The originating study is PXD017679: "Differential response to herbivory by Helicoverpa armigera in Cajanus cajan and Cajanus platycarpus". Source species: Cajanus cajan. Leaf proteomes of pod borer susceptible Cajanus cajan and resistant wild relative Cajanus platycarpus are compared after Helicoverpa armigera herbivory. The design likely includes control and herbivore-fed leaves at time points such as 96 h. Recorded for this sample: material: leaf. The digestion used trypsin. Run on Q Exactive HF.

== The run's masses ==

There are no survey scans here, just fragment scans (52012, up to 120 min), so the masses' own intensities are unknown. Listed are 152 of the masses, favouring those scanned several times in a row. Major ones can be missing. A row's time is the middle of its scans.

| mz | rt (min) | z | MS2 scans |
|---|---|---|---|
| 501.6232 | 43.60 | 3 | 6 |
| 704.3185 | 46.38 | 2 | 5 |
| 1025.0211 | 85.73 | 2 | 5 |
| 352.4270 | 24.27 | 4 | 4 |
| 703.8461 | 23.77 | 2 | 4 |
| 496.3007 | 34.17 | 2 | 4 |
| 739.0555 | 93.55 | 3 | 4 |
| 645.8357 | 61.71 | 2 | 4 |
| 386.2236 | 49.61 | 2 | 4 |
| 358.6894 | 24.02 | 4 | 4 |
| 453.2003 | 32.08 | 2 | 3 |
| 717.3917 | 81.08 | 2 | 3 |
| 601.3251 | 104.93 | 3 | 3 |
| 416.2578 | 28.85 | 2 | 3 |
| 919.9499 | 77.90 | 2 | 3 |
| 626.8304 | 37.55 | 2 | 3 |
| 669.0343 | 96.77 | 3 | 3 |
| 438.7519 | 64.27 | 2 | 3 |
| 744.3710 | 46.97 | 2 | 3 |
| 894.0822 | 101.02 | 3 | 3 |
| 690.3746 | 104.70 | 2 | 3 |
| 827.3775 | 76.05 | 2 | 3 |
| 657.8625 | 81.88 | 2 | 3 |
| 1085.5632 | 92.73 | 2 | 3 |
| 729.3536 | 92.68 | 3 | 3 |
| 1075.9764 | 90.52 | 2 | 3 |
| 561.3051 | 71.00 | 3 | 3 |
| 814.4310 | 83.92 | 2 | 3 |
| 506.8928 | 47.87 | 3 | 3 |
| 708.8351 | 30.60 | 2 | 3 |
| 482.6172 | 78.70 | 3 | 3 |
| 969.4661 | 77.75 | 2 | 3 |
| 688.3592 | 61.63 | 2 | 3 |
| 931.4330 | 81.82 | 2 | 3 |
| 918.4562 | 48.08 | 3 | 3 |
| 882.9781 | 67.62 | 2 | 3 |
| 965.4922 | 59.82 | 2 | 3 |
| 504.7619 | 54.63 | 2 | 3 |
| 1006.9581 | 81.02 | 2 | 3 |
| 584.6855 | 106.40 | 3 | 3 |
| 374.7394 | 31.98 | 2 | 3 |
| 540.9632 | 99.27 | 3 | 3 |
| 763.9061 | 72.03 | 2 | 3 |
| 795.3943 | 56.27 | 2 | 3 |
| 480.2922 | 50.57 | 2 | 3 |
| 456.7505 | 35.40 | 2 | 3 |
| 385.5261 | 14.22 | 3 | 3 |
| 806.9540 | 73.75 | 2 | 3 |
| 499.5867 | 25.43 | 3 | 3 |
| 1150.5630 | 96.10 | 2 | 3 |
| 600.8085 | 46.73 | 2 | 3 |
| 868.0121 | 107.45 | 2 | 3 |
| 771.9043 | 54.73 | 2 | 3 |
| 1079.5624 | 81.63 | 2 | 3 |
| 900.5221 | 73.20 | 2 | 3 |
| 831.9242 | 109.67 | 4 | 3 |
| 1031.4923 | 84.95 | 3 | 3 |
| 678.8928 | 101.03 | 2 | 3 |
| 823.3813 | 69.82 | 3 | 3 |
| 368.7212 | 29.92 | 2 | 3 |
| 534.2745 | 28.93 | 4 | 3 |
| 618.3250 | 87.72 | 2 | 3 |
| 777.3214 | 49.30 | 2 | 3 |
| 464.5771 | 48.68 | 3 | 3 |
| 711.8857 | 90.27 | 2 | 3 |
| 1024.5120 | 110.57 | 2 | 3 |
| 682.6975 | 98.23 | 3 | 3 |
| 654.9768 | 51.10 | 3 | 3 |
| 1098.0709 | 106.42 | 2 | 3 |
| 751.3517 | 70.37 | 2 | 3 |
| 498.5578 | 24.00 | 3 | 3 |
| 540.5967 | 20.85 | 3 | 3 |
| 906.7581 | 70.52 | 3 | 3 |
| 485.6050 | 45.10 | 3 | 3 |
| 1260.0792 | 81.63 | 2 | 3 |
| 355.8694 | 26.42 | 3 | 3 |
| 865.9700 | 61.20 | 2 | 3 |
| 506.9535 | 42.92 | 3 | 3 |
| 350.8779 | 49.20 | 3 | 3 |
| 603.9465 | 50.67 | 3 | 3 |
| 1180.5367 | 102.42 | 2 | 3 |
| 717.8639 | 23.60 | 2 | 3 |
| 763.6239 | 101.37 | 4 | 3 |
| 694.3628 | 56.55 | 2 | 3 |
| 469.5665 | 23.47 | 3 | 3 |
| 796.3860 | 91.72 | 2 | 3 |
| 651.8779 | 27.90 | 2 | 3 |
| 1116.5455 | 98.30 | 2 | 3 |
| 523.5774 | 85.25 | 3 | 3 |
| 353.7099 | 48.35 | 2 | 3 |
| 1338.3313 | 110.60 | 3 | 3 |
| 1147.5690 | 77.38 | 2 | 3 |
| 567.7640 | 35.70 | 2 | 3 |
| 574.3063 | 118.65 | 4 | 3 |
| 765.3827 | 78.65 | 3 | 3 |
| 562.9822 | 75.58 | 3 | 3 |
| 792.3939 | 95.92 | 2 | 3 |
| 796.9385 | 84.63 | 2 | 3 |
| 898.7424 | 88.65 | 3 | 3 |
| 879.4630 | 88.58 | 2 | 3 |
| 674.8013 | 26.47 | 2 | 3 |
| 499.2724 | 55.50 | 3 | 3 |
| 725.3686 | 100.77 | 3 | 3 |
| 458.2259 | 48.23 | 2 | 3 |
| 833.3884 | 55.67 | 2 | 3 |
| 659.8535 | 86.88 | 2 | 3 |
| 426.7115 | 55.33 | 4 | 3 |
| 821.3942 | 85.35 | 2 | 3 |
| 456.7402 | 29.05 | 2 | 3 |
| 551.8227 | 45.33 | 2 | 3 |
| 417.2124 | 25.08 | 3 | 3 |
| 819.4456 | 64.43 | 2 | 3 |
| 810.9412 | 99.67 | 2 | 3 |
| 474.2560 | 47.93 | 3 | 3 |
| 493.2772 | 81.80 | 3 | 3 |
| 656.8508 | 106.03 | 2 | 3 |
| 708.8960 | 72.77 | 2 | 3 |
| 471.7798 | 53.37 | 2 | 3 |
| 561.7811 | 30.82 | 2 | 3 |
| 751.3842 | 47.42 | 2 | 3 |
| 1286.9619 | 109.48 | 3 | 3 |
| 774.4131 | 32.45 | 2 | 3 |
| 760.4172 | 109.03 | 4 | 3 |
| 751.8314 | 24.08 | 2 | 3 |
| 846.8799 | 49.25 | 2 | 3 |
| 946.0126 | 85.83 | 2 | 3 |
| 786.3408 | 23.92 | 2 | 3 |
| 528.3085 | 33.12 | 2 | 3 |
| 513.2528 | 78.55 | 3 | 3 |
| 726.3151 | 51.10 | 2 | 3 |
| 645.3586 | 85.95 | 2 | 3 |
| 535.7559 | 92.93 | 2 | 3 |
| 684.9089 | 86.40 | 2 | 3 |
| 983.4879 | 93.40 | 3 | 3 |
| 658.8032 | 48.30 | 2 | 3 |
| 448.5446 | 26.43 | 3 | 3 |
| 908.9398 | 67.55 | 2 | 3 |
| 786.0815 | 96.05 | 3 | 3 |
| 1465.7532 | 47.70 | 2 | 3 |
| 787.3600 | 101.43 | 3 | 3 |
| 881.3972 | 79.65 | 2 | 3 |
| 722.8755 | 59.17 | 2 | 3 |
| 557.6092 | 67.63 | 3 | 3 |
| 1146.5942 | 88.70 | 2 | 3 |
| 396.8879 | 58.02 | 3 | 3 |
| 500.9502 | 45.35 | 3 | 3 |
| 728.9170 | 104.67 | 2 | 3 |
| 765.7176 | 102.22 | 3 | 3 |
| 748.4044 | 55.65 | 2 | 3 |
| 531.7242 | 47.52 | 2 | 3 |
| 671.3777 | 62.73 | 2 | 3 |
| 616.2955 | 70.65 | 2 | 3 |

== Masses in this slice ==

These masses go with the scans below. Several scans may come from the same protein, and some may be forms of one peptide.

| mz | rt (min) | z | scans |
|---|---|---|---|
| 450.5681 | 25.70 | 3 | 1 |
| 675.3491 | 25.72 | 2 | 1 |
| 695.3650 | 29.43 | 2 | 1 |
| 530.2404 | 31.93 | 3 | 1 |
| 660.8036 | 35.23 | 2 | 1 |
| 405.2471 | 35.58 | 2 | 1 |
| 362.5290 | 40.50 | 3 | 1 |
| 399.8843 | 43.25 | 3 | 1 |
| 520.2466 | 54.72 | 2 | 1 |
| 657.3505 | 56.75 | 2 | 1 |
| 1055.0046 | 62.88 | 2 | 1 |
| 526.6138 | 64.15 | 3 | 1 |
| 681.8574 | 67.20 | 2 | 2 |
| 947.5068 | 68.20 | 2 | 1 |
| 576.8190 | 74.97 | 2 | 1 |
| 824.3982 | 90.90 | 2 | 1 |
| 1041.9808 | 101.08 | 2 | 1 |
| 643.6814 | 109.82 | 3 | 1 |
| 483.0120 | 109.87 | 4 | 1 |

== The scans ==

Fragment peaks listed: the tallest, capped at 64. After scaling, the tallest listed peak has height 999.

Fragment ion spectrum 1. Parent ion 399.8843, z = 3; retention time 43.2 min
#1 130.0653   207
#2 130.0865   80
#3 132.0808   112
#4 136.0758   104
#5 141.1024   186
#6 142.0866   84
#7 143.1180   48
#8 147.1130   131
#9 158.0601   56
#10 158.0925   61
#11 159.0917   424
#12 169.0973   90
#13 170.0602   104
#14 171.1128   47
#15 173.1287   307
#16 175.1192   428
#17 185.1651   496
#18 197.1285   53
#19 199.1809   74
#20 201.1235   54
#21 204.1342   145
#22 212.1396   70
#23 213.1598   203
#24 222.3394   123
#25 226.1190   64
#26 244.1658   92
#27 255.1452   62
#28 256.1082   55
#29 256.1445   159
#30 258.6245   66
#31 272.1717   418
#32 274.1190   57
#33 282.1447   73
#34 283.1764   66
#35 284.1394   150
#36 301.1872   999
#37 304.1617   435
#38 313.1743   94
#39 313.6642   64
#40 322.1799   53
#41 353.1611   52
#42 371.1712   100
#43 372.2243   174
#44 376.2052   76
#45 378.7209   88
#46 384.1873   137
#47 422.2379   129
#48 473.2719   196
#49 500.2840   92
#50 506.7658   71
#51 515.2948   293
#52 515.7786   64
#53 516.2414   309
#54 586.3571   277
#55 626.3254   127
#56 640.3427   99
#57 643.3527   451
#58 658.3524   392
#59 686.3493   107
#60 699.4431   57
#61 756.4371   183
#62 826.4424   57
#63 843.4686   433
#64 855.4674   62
Peak annotations: 175.1192 is y1, 272.1717 is y2, 515.2948 is y4, 643.3527 is y5, 322.1799 is y5(2+), 756.4371 is y6, 378.7209 is y6(2+), 843.4686 is y7, 422.2379 is y7(2+), 376.2052 is y9(3+), 169.0973 is b2, 158.0925 is y1-NH3, 255.1452 is y2-NH3, 626.3254 is y5-NH3, 313.1743 is y5-H2O(2+), 313.6642 is y5-NH3(2+), 826.4424 is y7-NH3, 506.7658 is y8-NH3(2+), 141.1024 is a2, 353.1611 is PWS-H2O internal, 371.1712 is PWS internal, 159.0917 is immonium W
Proposed peptide: APWSIQDKPR, almost certain, 99%
Probably co-isolated: VLITAPGK (2+, m/z 399.76): 147.1130 is y1, 204.1342 is y2, 213.1598 is b2, 301.1872 is y3, 372.2243 is y4, 473.2719 is y5, 586.3571 is y6, 699.4431 is y7

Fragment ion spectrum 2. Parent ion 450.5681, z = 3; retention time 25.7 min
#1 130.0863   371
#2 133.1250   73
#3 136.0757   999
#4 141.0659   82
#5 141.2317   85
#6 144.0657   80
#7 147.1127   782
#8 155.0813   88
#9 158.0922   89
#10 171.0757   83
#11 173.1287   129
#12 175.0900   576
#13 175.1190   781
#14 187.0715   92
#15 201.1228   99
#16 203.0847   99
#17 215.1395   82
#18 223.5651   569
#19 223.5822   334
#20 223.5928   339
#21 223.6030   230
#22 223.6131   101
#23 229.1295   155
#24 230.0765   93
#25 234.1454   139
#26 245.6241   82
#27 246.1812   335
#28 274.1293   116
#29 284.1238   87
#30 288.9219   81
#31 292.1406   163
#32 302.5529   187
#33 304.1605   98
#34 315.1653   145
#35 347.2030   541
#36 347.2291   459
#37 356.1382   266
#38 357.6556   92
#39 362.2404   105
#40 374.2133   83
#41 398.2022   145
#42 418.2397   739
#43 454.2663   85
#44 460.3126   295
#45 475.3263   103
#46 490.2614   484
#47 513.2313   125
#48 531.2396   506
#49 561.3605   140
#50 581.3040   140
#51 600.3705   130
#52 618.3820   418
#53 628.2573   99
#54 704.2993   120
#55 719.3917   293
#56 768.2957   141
Peak annotations: 147.1127 is y1, 246.1812 is y2, 347.2291 is y3, 460.3126 is y4, 561.3605 is y5, 618.3820 is y6, 315.1653 is b3, 531.2396 is b5, 130.0863 is y1-NH3, 600.3705 is y6-H2O, 398.2022 is b4-H2O, 513.2313 is b5-H2O, 628.2573 is b6-NH3, 357.6556 is b7-H2O(2+)
Proposed peptide: KADTDNSGTLTVK, almost certain, 99%
Probably co-isolated: M[Oxidation]AHPEGEYATAR (3+, m/z 450.20): 175.1190 is y1, 347.2030 is y3, 356.1382 is b3, 418.2397 is y4, 581.3040 is y5, 768.2957 is b7

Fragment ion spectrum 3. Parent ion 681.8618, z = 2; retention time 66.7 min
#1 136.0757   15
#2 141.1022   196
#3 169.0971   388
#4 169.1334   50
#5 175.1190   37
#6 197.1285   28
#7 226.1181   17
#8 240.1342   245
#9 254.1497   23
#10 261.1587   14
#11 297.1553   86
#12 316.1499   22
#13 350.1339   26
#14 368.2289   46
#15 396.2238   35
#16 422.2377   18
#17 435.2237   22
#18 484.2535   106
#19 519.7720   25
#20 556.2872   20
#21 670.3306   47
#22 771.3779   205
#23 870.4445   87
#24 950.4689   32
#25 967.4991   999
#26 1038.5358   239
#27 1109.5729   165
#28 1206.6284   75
Peak annotations: 175.1190 is y1, 556.2872 is y4, 670.3306 is y5, 771.3779 is y6, 870.4445 is y7, 967.4991 is y8, 484.2535 is y8(2+), 1038.5358 is y9, 519.7720 is y9(2+), 1109.5729 is y10, 1206.6284 is y11, 254.1497 is b3, 396.2238 is b5, 950.4689 is y8-NH3, 368.2289 is a5, 141.1022 is PA-CO internal, 169.0971 is PA internal, 169.1334 is VP-CO internal, 197.1285 is VP internal, 240.1342 is PAA internal, 136.0757 is immonium Y
Proposed peptide: GVPAAPVTNFYAR, almost certain, 99%

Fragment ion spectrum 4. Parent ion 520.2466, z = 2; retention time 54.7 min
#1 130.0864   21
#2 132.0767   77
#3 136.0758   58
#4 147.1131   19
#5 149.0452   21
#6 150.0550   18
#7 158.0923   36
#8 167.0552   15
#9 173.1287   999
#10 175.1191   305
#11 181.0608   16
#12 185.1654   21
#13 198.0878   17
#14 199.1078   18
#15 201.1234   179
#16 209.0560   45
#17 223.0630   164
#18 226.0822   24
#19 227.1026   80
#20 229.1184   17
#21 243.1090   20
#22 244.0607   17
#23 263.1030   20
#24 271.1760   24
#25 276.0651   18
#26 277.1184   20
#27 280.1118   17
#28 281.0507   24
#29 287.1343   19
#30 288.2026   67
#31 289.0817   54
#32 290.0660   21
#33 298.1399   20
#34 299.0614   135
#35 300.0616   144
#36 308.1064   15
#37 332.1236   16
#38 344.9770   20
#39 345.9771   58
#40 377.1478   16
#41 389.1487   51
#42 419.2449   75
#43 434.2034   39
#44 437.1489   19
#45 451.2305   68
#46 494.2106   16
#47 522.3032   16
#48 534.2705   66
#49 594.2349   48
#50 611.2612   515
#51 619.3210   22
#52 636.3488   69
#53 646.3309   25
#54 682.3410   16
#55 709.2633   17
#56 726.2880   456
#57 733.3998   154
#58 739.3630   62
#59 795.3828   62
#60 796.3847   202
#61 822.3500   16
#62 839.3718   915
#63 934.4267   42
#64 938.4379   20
Peak annotations: 175.1191 is y1, 451.2305 is y3, 611.2612 is y4, 726.2880 is y5, 839.3718 is y6, 938.4379 is y7, 201.1234 is b2, 158.0923 is y1-NH3, 287.1343 is y2-NH3, 434.2034 is y3-NH3, 594.2349 is y4-NH3, 709.2633 is y5-NH3, 822.3500 is y6-NH3, 173.1287 is a2, 229.1184 is ID internal, 276.0651 is DC[Carbamidomethyl] internal, 277.1184 is FE internal, 280.1118 is C[Carbamidomethyl]F-CO internal, 308.1064 is C[Carbamidomethyl]F internal, 389.1487 is IDC[Carbamidomethyl] internal, 437.1489 is C[Carbamidomethyl]FE internal
Proposed peptide: TVIDC[Carbamidomethyl]FER, almost certain, 99%

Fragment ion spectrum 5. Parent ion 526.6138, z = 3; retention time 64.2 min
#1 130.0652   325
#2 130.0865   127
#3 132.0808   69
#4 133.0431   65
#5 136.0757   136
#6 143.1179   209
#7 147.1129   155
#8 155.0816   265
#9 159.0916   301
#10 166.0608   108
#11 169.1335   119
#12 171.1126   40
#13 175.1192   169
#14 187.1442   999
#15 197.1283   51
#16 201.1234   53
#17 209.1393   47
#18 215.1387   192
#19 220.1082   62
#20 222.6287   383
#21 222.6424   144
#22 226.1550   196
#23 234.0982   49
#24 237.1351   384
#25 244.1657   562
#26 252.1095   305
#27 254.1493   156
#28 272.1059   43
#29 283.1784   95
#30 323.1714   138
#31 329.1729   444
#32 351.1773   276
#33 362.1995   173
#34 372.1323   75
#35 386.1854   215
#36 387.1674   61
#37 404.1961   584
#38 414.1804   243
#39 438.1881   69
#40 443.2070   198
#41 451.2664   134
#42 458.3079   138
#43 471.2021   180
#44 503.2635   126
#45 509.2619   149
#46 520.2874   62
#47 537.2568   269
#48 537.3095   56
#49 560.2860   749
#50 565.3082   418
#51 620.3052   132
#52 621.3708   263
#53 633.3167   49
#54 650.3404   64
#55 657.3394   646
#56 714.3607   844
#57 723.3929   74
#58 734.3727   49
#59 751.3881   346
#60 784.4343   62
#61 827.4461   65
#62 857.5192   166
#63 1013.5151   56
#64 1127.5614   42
Peak annotations: 147.1129 is y1, 244.1657 is y2, 404.1961 is y3, 503.2635 is y4, 560.2860 is y5, 657.3394 is y6, 329.1729 is y6(2+), 714.3607 is y7, 827.4461 is y8, 1013.5151 is y9, 1127.5614 is y10, 215.1387 is b2, 451.2664 is b4, 565.3082 is b5, 751.3881 is b6, 130.0865 is y1-NH3, 226.1550 is y2-H2O, 386.1854 is y3-H2O, 387.1674 is y3-NH3, 197.1283 is b2-H2O, 187.1442 is a2, 723.3929 is a6, 143.1179 is LG-CO internal, 155.0816 is GP internal, 171.1126 is LG internal, 209.1393 is VH-CO internal, 237.1351 is VH internal, 252.1095 is HN internal, 254.1493 is PGV internal, 351.1773 is VHN internal, 414.1804 is PGVC[Carbamidomethyl] internal, 438.1881 is HNW internal, 537.2568 is VHNW internal, 133.0431 is immonium C(cam), 159.0916 is immonium W
Proposed peptide: TIVHNWLGPGVC[Carbamidomethyl]PK, almost certain, 99%

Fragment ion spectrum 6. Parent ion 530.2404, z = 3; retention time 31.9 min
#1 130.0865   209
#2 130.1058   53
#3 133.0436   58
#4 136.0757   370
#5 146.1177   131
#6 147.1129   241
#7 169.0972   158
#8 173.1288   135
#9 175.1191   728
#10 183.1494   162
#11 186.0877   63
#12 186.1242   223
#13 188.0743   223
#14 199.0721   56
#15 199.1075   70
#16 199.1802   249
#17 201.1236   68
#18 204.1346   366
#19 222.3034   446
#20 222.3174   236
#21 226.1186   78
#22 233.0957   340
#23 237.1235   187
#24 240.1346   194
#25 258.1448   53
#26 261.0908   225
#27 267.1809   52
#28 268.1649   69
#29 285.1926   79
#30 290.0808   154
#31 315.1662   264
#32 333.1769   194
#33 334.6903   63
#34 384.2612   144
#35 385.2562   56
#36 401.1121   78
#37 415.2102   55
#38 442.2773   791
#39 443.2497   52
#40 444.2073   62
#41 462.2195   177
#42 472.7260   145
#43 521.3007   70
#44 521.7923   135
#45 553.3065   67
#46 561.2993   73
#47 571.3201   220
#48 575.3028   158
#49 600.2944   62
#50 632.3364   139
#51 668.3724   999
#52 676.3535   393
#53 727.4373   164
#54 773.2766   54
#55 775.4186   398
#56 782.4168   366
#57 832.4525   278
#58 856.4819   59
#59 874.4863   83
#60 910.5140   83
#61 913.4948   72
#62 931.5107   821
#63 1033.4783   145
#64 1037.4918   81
Peak annotations: 175.1191 is y1, 385.2562 is y3, 442.2773 is y4, 571.3201 is y5, 668.3724 is y6, 334.6903 is y6(2+), 782.4168 is y7, 910.5140 is y8, 600.2944 is y10(2+), 261.0908 is b2, 553.3065 is y5-H2O, 233.0957 is a2, 268.1649 is GPI internal, 133.0436 is immonium C(cam)
Proposed peptide: MEEC[Carbamidomethyl]EKNPEGPIR, more likely than not, 65%; MEEC[Carbamidomethyl]EKNPEGPLR, less likely, 30%
Leucine and isoleucine cannot be told apart here.
Probably co-isolated: KGVVTLEEGK (2+, m/z 530.31): 147.1129 is y1, 186.1242 is b2, 204.1346 is y2, 285.1926 is b3, 333.1769 is y3, 384.2612 is b4, 462.2195 is y4, 575.3028 is y5, 676.3535 is y6, 727.4373 is b7, 775.4186 is y7, 856.4819 is b8, 874.4863 is y8, 913.4948 is b9, 931.5107 is y9

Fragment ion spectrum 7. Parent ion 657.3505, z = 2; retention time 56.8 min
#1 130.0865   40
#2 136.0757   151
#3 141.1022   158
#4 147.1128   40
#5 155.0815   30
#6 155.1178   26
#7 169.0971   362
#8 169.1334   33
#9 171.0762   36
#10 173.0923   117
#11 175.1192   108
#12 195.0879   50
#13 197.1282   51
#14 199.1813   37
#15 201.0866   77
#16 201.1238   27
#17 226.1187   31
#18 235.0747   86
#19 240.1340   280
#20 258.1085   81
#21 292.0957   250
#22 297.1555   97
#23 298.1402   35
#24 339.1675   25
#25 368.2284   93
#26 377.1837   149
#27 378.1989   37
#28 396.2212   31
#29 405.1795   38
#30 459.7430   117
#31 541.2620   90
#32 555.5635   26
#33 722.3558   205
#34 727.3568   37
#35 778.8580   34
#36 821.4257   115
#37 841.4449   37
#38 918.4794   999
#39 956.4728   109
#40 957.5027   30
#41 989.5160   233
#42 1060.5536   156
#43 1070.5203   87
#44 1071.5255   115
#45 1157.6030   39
Peak annotations: 175.1192 is y1, 722.3558 is y6, 821.4257 is y7, 918.4794 is y8, 459.7430 is y8(2+), 989.5160 is y9, 1060.5536 is y10, 1157.6030 is y11, 396.2212 is b5, 368.2284 is a5, 141.1022 is PA-CO internal, 169.0971 is PA internal, 169.1334 is VP-CO internal, 197.1282 is VP internal, 201.1238 is VT internal, 240.1340 is PAA internal
Proposed peptide: GVPAAPVTNFNAR, almost certain, 99%

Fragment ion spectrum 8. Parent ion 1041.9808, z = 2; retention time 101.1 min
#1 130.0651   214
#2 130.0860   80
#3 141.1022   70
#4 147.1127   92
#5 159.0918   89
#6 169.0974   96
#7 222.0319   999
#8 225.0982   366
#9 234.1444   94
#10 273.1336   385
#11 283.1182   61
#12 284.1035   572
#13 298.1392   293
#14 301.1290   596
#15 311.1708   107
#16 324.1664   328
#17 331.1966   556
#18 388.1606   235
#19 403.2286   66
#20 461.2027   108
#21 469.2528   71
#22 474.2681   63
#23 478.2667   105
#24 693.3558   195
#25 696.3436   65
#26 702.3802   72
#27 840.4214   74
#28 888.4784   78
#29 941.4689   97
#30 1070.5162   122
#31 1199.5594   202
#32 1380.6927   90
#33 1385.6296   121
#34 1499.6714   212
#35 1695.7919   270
Peak annotations: 147.1127 is y1, 234.1444 is y2, 331.1966 is y3, 478.2667 is y4, 693.3558 is y6, 840.4214 is y7, 941.4689 is y8, 1070.5162 is y9, 1199.5594 is y10, 1385.6296 is y11, 1499.6714 is y12, 1695.7919 is y14, 301.1290 is b2, 388.1606 is b3, 130.0860 is y1-NH3, 283.1182 is b2-H2O, 284.1035 is b2-NH3, 273.1336 is a2, 311.1708 is PVN internal, 159.0918 is immonium W
Proposed peptide: NWSPVNWEETFNTFPSK, almost certain, 99%

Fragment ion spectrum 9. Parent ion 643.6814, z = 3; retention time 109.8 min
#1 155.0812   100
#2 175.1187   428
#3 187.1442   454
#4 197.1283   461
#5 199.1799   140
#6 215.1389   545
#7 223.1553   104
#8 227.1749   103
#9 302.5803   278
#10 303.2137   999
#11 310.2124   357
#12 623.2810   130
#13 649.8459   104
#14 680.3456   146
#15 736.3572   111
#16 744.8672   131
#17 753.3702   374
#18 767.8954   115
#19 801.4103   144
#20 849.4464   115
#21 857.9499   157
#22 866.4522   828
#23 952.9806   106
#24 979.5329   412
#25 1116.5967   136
Peak annotations: 175.1187 is y1, 303.2137 is y2, 753.3702 is y6, 866.4522 is y7, 979.5329 is y8, 1116.5967 is y9, 680.3456 is y12(2+), 744.8672 is y13(2+), 801.4103 is y14(2+), 857.9499 is y15(2+), 215.1389 is b2, 197.1283 is b2-H2O, 310.2124 is b3-H2O, 187.1442 is a2, 199.1799 is LL-CO internal, 227.1749 is LL internal
Proposed peptide: ITLLEAGDHILGMFDKR, almost certain, 99%

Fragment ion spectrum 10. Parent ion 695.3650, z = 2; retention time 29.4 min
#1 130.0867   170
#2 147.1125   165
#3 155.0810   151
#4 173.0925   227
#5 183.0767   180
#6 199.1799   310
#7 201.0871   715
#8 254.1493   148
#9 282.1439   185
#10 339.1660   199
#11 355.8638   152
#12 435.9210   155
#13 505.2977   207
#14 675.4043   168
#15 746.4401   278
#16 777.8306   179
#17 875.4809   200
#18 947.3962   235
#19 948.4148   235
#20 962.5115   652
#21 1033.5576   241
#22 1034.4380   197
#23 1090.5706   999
Peak annotations: 147.1125 is y1, 505.2977 is y4, 675.4043 is y6, 746.4401 is y7, 875.4809 is y8, 962.5115 is y9, 1033.5576 is y10, 1090.5706 is y11, 201.0871 is b2, 130.0867 is y1-NH3, 183.0767 is b2-H2O, 282.1439 is b3-H2O, 339.1660 is b4-H2O, 173.0925 is a2
Proposed peptide: EAVGASEAAVTEKK, almost certain, 99%

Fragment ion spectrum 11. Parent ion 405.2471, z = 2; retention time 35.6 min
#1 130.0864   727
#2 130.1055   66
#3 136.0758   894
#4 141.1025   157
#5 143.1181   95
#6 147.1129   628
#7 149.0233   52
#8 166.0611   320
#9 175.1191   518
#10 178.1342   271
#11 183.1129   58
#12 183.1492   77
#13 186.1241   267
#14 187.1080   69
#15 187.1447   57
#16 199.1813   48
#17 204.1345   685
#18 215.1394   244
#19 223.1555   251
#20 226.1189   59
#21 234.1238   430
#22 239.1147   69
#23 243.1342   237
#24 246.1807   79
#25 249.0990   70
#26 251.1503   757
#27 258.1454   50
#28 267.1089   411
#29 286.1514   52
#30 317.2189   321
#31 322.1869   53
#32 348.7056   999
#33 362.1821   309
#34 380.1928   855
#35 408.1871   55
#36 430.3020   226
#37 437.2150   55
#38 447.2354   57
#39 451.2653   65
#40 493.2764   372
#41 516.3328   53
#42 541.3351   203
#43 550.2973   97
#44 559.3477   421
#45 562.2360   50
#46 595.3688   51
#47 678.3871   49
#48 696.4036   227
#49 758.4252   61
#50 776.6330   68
Peak annotations: 147.1129 is y1, 317.2189 is y3, 430.3020 is y4, 559.3477 is y5, 696.4036 is y6, 348.7056 is y6(2+), 251.1503 is b2, 380.1928 is b3, 493.2764 is b4, 550.2973 is b5, 130.0864 is y1-NH3, 541.3351 is y5-H2O, 678.3871 is y6-H2O, 362.1821 is b3-H2O, 223.1555 is a2, 215.1394 is EL-CO internal, 239.1147 is HE-CO internal, 243.1342 is EL internal, 249.0990 is HE-H2O internal, 267.1089 is HE internal, 437.2150 is HELG internal
Proposed peptide: LHELGIK, about even, 60%; HLELGIK, less likely, 15%; other, less likely, 25%
These differ by one swap of neighbours.

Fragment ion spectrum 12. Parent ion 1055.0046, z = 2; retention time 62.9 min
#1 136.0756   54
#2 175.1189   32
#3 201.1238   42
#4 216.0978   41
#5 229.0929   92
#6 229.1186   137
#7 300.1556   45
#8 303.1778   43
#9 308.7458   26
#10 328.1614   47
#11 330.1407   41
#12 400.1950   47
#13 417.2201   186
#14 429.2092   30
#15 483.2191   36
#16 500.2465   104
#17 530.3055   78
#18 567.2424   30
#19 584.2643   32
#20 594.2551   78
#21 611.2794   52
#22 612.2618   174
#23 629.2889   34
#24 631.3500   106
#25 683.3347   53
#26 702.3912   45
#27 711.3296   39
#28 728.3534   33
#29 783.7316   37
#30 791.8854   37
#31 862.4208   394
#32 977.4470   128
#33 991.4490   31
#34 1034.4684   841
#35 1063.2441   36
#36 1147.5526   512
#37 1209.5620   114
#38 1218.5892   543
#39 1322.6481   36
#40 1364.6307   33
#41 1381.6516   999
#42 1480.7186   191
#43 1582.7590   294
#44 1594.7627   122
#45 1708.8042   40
Peak annotations: 175.1189 is y1, 303.1778 is y2, 417.2201 is y3, 530.3055 is y4, 631.3500 is y5, 702.3912 is y6, 862.4208 is y7, 977.4470 is y8, 1034.4684 is y9, 1147.5526 is y10, 1218.5892 is y11, 1381.6516 is y12, 1480.7186 is y13, 1594.7627 is y14, 1708.8042 is y15, 229.1186 is b2, 300.1556 is b3, 629.2889 is b6, 728.3534 is b7, 400.1950 is y3-NH3, 1364.6307 is y12-NH3, 611.2794 is b6-H2O, 612.2618 is b6-NH3, 711.3296 is b7-NH3, 201.1238 is a2, 216.0978 is TN internal, 229.0929 is NN internal, 328.1614 is NNV internal, 330.1407 is TNN internal, 429.2092 is TNNV internal, 136.0756 is immonium Y
Proposed peptide: VEATNNVYALGDC[Carbamidomethyl]ATINQR, almost certain, 99%

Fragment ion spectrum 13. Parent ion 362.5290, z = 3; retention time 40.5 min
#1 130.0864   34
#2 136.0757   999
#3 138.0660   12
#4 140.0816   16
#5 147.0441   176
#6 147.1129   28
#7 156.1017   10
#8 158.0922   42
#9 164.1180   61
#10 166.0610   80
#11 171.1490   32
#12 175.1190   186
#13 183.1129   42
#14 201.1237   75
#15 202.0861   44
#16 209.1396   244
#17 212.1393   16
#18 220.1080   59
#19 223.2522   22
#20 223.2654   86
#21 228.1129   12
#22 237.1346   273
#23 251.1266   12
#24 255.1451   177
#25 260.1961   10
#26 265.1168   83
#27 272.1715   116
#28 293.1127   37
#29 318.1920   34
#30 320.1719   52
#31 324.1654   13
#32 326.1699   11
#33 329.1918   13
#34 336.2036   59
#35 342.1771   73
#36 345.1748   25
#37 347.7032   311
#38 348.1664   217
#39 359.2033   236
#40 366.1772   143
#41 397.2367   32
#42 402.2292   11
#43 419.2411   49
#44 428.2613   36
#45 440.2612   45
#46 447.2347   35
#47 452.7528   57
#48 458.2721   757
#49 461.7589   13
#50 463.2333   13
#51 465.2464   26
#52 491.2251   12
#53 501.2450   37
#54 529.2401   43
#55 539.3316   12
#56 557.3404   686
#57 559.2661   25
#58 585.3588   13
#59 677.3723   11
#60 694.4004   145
Peak annotations: 175.1190 is y1, 272.1715 is y2, 359.2033 is y3, 458.2721 is y4, 557.3404 is y5, 694.4004 is y6, 347.7032 is y6(2+), 397.2367 is y7(2+), 461.7589 is y8(2+), 293.1127 is b2, 529.2401 is b4, 158.0922 is y1-NH3, 255.1451 is y2-NH3, 342.1771 is y3-NH3, 440.2612 is y4-H2O, 539.3316 is y5-H2O, 677.3723 is y6-NH3, 452.7528 is y8-H2O(2+), 265.1168 is a2, 501.2450 is a4, 209.1396 is VH-CO internal, 237.1346 is VH internal, 336.2036 is VHV internal, 348.1664 is EVH-H2O internal, 366.1772 is EVH internal, 465.2464 is EVHV internal, 136.0757 is immonium Y
Proposed peptide: YEVHVVSPR, almost certain, 99%

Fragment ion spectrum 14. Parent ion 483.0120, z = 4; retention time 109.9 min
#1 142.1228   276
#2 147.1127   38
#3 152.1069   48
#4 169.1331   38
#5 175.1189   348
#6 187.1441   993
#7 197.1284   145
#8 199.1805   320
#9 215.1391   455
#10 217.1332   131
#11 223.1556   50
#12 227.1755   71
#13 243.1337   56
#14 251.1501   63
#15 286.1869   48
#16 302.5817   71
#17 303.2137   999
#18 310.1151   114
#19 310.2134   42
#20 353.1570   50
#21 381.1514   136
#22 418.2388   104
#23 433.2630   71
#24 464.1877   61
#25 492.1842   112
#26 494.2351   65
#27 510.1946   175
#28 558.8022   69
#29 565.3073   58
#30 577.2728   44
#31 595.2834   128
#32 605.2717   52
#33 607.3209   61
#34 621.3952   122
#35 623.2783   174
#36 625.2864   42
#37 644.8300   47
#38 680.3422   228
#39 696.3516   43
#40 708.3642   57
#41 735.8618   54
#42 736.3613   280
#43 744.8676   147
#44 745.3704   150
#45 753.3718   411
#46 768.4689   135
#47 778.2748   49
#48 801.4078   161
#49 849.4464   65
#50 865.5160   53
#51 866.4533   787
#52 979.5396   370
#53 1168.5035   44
Same neutral mass as scan 9, in a different charge state and at about the same time. Shared peaks include that scan's y1, y2, y6, y7, y8, y12(2+), y13(2+) and y14(2+).
Peak annotations: 175.1189 is y1, 303.2137 is y2, 418.2388 is y3, 565.3073 is y4, 696.3516 is y5, 753.3718 is y6, 866.4533 is y7, 979.5396 is y8, 558.8022 is y9(2+), 644.8300 is y11(2+), 680.3422 is y12(2+), 744.8676 is y13(2+), 801.4078 is y14(2+), 215.1391 is b2, 286.1869 is y2-NH3, 735.8618 is y13-H2O(2+), 197.1284 is b2-H2O, 310.2134 is b3-H2O, 187.1441 is a2, 199.1805 is LL-CO internal, 223.1556 is HI-CO internal, 227.1755 is LL internal, 243.1337 is LE internal, 251.1501 is HI internal, 310.1151 is GDH internal, 381.1514 is AGDH internal, 745.3704 is y13(2+)+i
Proposed peptide: ITLLEAGDHILGMFDKR, almost certain, 99%

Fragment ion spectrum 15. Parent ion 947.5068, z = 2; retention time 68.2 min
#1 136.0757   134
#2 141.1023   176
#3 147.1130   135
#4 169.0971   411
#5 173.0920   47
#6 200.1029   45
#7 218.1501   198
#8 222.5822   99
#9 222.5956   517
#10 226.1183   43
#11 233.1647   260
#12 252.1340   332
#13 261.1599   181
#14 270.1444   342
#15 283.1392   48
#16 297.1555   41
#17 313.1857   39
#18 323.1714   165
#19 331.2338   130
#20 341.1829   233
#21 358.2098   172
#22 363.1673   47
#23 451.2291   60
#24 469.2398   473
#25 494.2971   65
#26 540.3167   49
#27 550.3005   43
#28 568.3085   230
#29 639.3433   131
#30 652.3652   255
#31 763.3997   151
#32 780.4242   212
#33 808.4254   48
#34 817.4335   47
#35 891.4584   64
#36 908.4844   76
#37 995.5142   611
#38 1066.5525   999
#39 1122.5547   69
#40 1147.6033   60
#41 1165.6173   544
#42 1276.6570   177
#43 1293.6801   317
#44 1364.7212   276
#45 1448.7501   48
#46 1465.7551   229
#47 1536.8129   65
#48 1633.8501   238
Peak annotations: 147.1130 is y1, 218.1501 is y2, 331.2338 is y3, 494.2971 is y4, 652.3652 is y6, 780.4242 is y7, 908.4844 is y8, 995.5142 is y9, 1066.5525 is y10, 1165.6173 is y11, 1293.6801 is y12, 1364.7212 is y13, 1465.7551 is y14, 1536.8129 is y15, 1633.8501 is y16, 817.4335 is y16(2+), 261.1599 is b2, 358.2098 is b3, 763.3997 is y7-NH3, 891.4584 is y8-NH3, 1147.6033 is y11-H2O, 1276.6570 is y12-NH3, 1448.7501 is y14-NH3, 808.4254 is y16-H2O(2+), 233.1647 is a2, 141.1023 is PA-CO internal, 169.0971 is PA internal, 173.0920 is AT internal, 200.1029 is AQ internal, 252.1340 is PAT-H2O internal, 270.1444 is PAT internal, 341.1829 is PATA internal, 469.2398 is PATAQ internal, 568.3085 is PATAQV internal, 136.0757 is immonium Y
Proposed peptide: FLPATAQVASQQGTYLAK, almost certain, 99%

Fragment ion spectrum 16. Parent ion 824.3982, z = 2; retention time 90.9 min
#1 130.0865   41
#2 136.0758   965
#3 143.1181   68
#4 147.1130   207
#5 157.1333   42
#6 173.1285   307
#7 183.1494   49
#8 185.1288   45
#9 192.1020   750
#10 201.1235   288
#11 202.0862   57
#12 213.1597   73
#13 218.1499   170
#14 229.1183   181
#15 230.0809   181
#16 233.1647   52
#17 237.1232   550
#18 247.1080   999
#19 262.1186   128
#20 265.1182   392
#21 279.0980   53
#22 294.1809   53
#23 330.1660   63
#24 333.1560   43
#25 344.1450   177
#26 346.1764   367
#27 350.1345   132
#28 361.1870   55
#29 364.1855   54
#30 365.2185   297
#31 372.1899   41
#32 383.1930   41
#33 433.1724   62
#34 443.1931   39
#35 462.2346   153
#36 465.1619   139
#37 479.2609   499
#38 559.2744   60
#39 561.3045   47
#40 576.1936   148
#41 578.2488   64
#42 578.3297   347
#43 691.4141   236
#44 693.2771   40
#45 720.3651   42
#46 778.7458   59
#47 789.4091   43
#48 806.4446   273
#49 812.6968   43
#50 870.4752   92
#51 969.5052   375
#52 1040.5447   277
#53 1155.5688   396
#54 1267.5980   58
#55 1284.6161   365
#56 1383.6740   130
Peak annotations: 147.1130 is y1, 218.1499 is y2, 365.2185 is y3, 479.2609 is y4, 578.3297 is y5, 691.4141 is y6, 806.4446 is y7, 969.5052 is y8, 1040.5447 is y9, 1155.5688 is y10, 1284.6161 is y11, 1383.6740 is y12, 265.1182 is b2, 364.1855 is b3, 130.0865 is y1-NH3, 201.1235 is y2-NH3, 462.2346 is y4-NH3, 561.3045 is y5-NH3, 789.4091 is y7-NH3, 247.1080 is b2-H2O, 346.1764 is b3-H2O, 237.1232 is a2, 213.1597 is IV internal, 229.1183 is VE internal, 262.1186 is NF internal, 279.0980 is YD internal, 330.1660 is TVE internal, 333.1560 is NFA internal, 344.1450 is VED internal, 350.1345 is DAY internal, 361.1870 is VNF internal, 465.1619 is DAYD internal, 136.0758 is immonium Y
Proposed peptide: YTVEDAYDIVNFAK, almost certain, 99%

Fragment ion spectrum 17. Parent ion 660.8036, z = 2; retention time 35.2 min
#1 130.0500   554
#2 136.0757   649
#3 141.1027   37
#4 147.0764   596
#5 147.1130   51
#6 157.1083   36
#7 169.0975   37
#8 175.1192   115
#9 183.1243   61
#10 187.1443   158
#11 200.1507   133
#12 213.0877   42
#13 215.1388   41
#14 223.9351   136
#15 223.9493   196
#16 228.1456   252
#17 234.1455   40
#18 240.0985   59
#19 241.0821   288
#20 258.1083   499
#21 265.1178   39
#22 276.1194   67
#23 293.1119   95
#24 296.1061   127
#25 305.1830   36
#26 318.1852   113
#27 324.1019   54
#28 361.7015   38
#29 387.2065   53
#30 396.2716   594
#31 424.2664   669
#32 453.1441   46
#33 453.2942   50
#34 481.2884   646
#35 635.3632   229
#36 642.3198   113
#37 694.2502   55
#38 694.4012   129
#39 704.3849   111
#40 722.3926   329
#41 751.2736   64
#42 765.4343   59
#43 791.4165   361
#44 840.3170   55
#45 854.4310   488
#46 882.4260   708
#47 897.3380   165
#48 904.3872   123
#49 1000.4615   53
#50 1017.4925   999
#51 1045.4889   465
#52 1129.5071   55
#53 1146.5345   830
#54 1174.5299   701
Peak annotations: 147.0764 is y1, 276.1194 is y2, 840.3170 is y7, 897.3380 is y8, 228.1456 is b2, 424.2664 is b4, 481.2884 is b5, 635.3632 is b7, 318.1852 is b7(2+), 722.3926 is b8, 361.7015 is b8(2+), 882.4260 is b9, 1045.4889 is b10, 1174.5299 is b11, 130.0500 is y1-NH3, 258.1083 is y2-H2O, 704.3849 is b8-H2O, 200.1507 is a2, 396.2716 is a4, 453.2942 is a5, 694.4012 is a8, 854.4310 is a9, 1017.4925 is a10, 1146.5345 is a11, 141.1027 is AP-CO internal, 169.0975 is AP internal, 265.1178 is YE-CO internal, 293.1119 is YE internal, 296.1061 is C[Carbamidomethyl]Y-CO internal, 324.1019 is C[Carbamidomethyl]Y internal, 453.1441 is C[Carbamidomethyl]YE internal, 694.2502 is PGSC[Carbamidomethyl]YE internal, 136.0757 is immonium Y
Proposed peptide: RAPVGPGSC[Carbamidomethyl]YEQ, almost certain, 99%

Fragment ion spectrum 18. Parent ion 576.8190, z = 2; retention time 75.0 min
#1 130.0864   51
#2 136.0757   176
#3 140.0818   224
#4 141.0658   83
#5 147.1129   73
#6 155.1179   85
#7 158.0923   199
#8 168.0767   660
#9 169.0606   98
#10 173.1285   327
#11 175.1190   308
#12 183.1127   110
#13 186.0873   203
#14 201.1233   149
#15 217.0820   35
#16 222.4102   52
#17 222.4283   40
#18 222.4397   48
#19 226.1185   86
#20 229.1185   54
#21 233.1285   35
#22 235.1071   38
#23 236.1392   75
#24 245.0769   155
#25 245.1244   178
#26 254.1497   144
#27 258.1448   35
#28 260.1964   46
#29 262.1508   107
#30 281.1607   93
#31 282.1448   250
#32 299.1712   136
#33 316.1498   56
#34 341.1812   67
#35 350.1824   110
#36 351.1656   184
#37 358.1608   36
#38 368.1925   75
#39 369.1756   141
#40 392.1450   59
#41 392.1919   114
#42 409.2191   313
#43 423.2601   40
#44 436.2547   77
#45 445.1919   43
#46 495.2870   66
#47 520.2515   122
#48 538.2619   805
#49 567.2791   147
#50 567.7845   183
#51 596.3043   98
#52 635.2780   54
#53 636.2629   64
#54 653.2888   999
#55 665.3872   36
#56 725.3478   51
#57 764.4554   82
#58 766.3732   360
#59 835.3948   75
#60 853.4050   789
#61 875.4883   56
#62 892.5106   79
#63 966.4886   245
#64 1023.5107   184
Peak annotations: 147.1129 is y1, 260.1964 is y2, 423.2601 is y3, 665.3872 is y5, 764.4554 is y6, 892.5106 is y7, 495.2870 is y8(2+), 130.0864 is y1-NH3, 875.4883 is y7-NH3, 233.1285 is a2, 136.0757 is immonium Y
Proposed peptide: YPQVELYLK, highly likely, 90%

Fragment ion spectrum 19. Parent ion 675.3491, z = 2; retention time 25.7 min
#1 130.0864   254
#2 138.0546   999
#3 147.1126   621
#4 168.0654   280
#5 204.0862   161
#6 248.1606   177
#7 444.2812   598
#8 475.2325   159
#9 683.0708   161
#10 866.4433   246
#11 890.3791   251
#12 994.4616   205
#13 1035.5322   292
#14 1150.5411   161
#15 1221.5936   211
Peak annotations: 147.1126 is y1, 1035.5322 is y10, 1150.5411 is y11, 1221.5936 is y12, 890.3791 is b9, 130.0864 is y1-NH3
Proposed peptide: KADTDNSGTLTVK, highly likely, 90%

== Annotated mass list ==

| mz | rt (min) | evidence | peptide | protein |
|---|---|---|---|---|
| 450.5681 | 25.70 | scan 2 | KADTDNSGTLTVK | NADH:ubiquinone reductase (non-electrogenic) (A0A151S8T4) |
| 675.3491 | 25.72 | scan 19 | KADTDNSGTLTVK | NADH:ubiquinone reductase (non-electrogenic) (A0A151S8T4) |
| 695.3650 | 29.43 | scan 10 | EAVGASEAAVTEKK | NADH:ubiquinone reductase (non-electrogenic) (A0A151S8T4) |
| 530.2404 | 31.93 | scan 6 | MEEC[Carbamidomethyl]EKNPEGPIR (I or L uncertain) | NADH:ubiquinone reductase (non-electrogenic) (A0A151S8T4) |
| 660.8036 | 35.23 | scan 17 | RAPVGPGSC[Carbamidomethyl]YEQ | Beta-hexosaminidase (A0A151S7M7) |
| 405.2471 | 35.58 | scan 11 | LHELGIK (uncertain) | - |
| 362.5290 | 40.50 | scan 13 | YEVHVVSPR | NADH:ubiquinone reductase (non-electrogenic) (A0A151S8T4) |
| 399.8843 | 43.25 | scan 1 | APWSIQDKPR | Beta-hexosaminidase (A0A151S7M7) |
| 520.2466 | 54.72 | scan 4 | TVIDC[Carbamidomethyl]FER | NADH:ubiquinone reductase (non-electrogenic) (A0A151S8T4) |
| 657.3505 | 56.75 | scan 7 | GVPAAPVTNFNAR | a variant or close relative of Beta-hexosaminidase (A0A151S7M7) |
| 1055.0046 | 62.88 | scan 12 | VEATNNVYALGDC[Carbamidomethyl]ATINQR | NADH:ubiquinone reductase (non-electrogenic) (A0A151S8T4) |
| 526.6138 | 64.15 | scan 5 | TIVHNWLGPGVC[Carbamidomethyl]PK | Beta-hexosaminidase (A0A151S7M7) |
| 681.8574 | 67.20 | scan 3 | GVPAAPVTNFYAR | Beta-hexosaminidase (A0A151S7M7) |
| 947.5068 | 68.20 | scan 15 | FLPATAQVASQQGTYLAK | NADH:ubiquinone reductase (non-electrogenic) (A0A151S8T4) |
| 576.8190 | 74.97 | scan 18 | YPQVELYLK | NADH:ubiquinone reductase (non-electrogenic) (A0A151S8T4) |
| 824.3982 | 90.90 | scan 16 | YTVEDAYDIVNFAK | Beta-hexosaminidase (A0A151S7M7) |
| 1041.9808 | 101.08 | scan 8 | NWSPVNWEETFNTFPSK | Beta-hexosaminidase (A0A151S7M7) |
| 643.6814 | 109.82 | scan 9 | ITLLEAGDHILGMFDKR | NADH:ubiquinone reductase (non-electrogenic) (A0A151S8T4) |
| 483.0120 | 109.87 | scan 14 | ITLLEAGDHILGMFDKR | NADH:ubiquinone reductase (non-electrogenic) (A0A151S8T4) |

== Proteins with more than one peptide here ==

- Scans 1, 3, 5, 7, 8, 16 and 17: 7 peptides of Beta-hexosaminidase (KK1_027430, A0A151S7M7) or of its close relatives.
- Scans 2, 4, 6, 9, 10, 12, 13, 14, 15, 18 and 19: 9 peptides of NADH:ubiquinone reductase (non-electrogenic) (KK1_026903, A0A151S8T4). These scans cover residues 40-53, 76-84, 196-203, 257-273, 357-375, 387-399, 412-420, 463-480 and 485-497 of its 579 residues.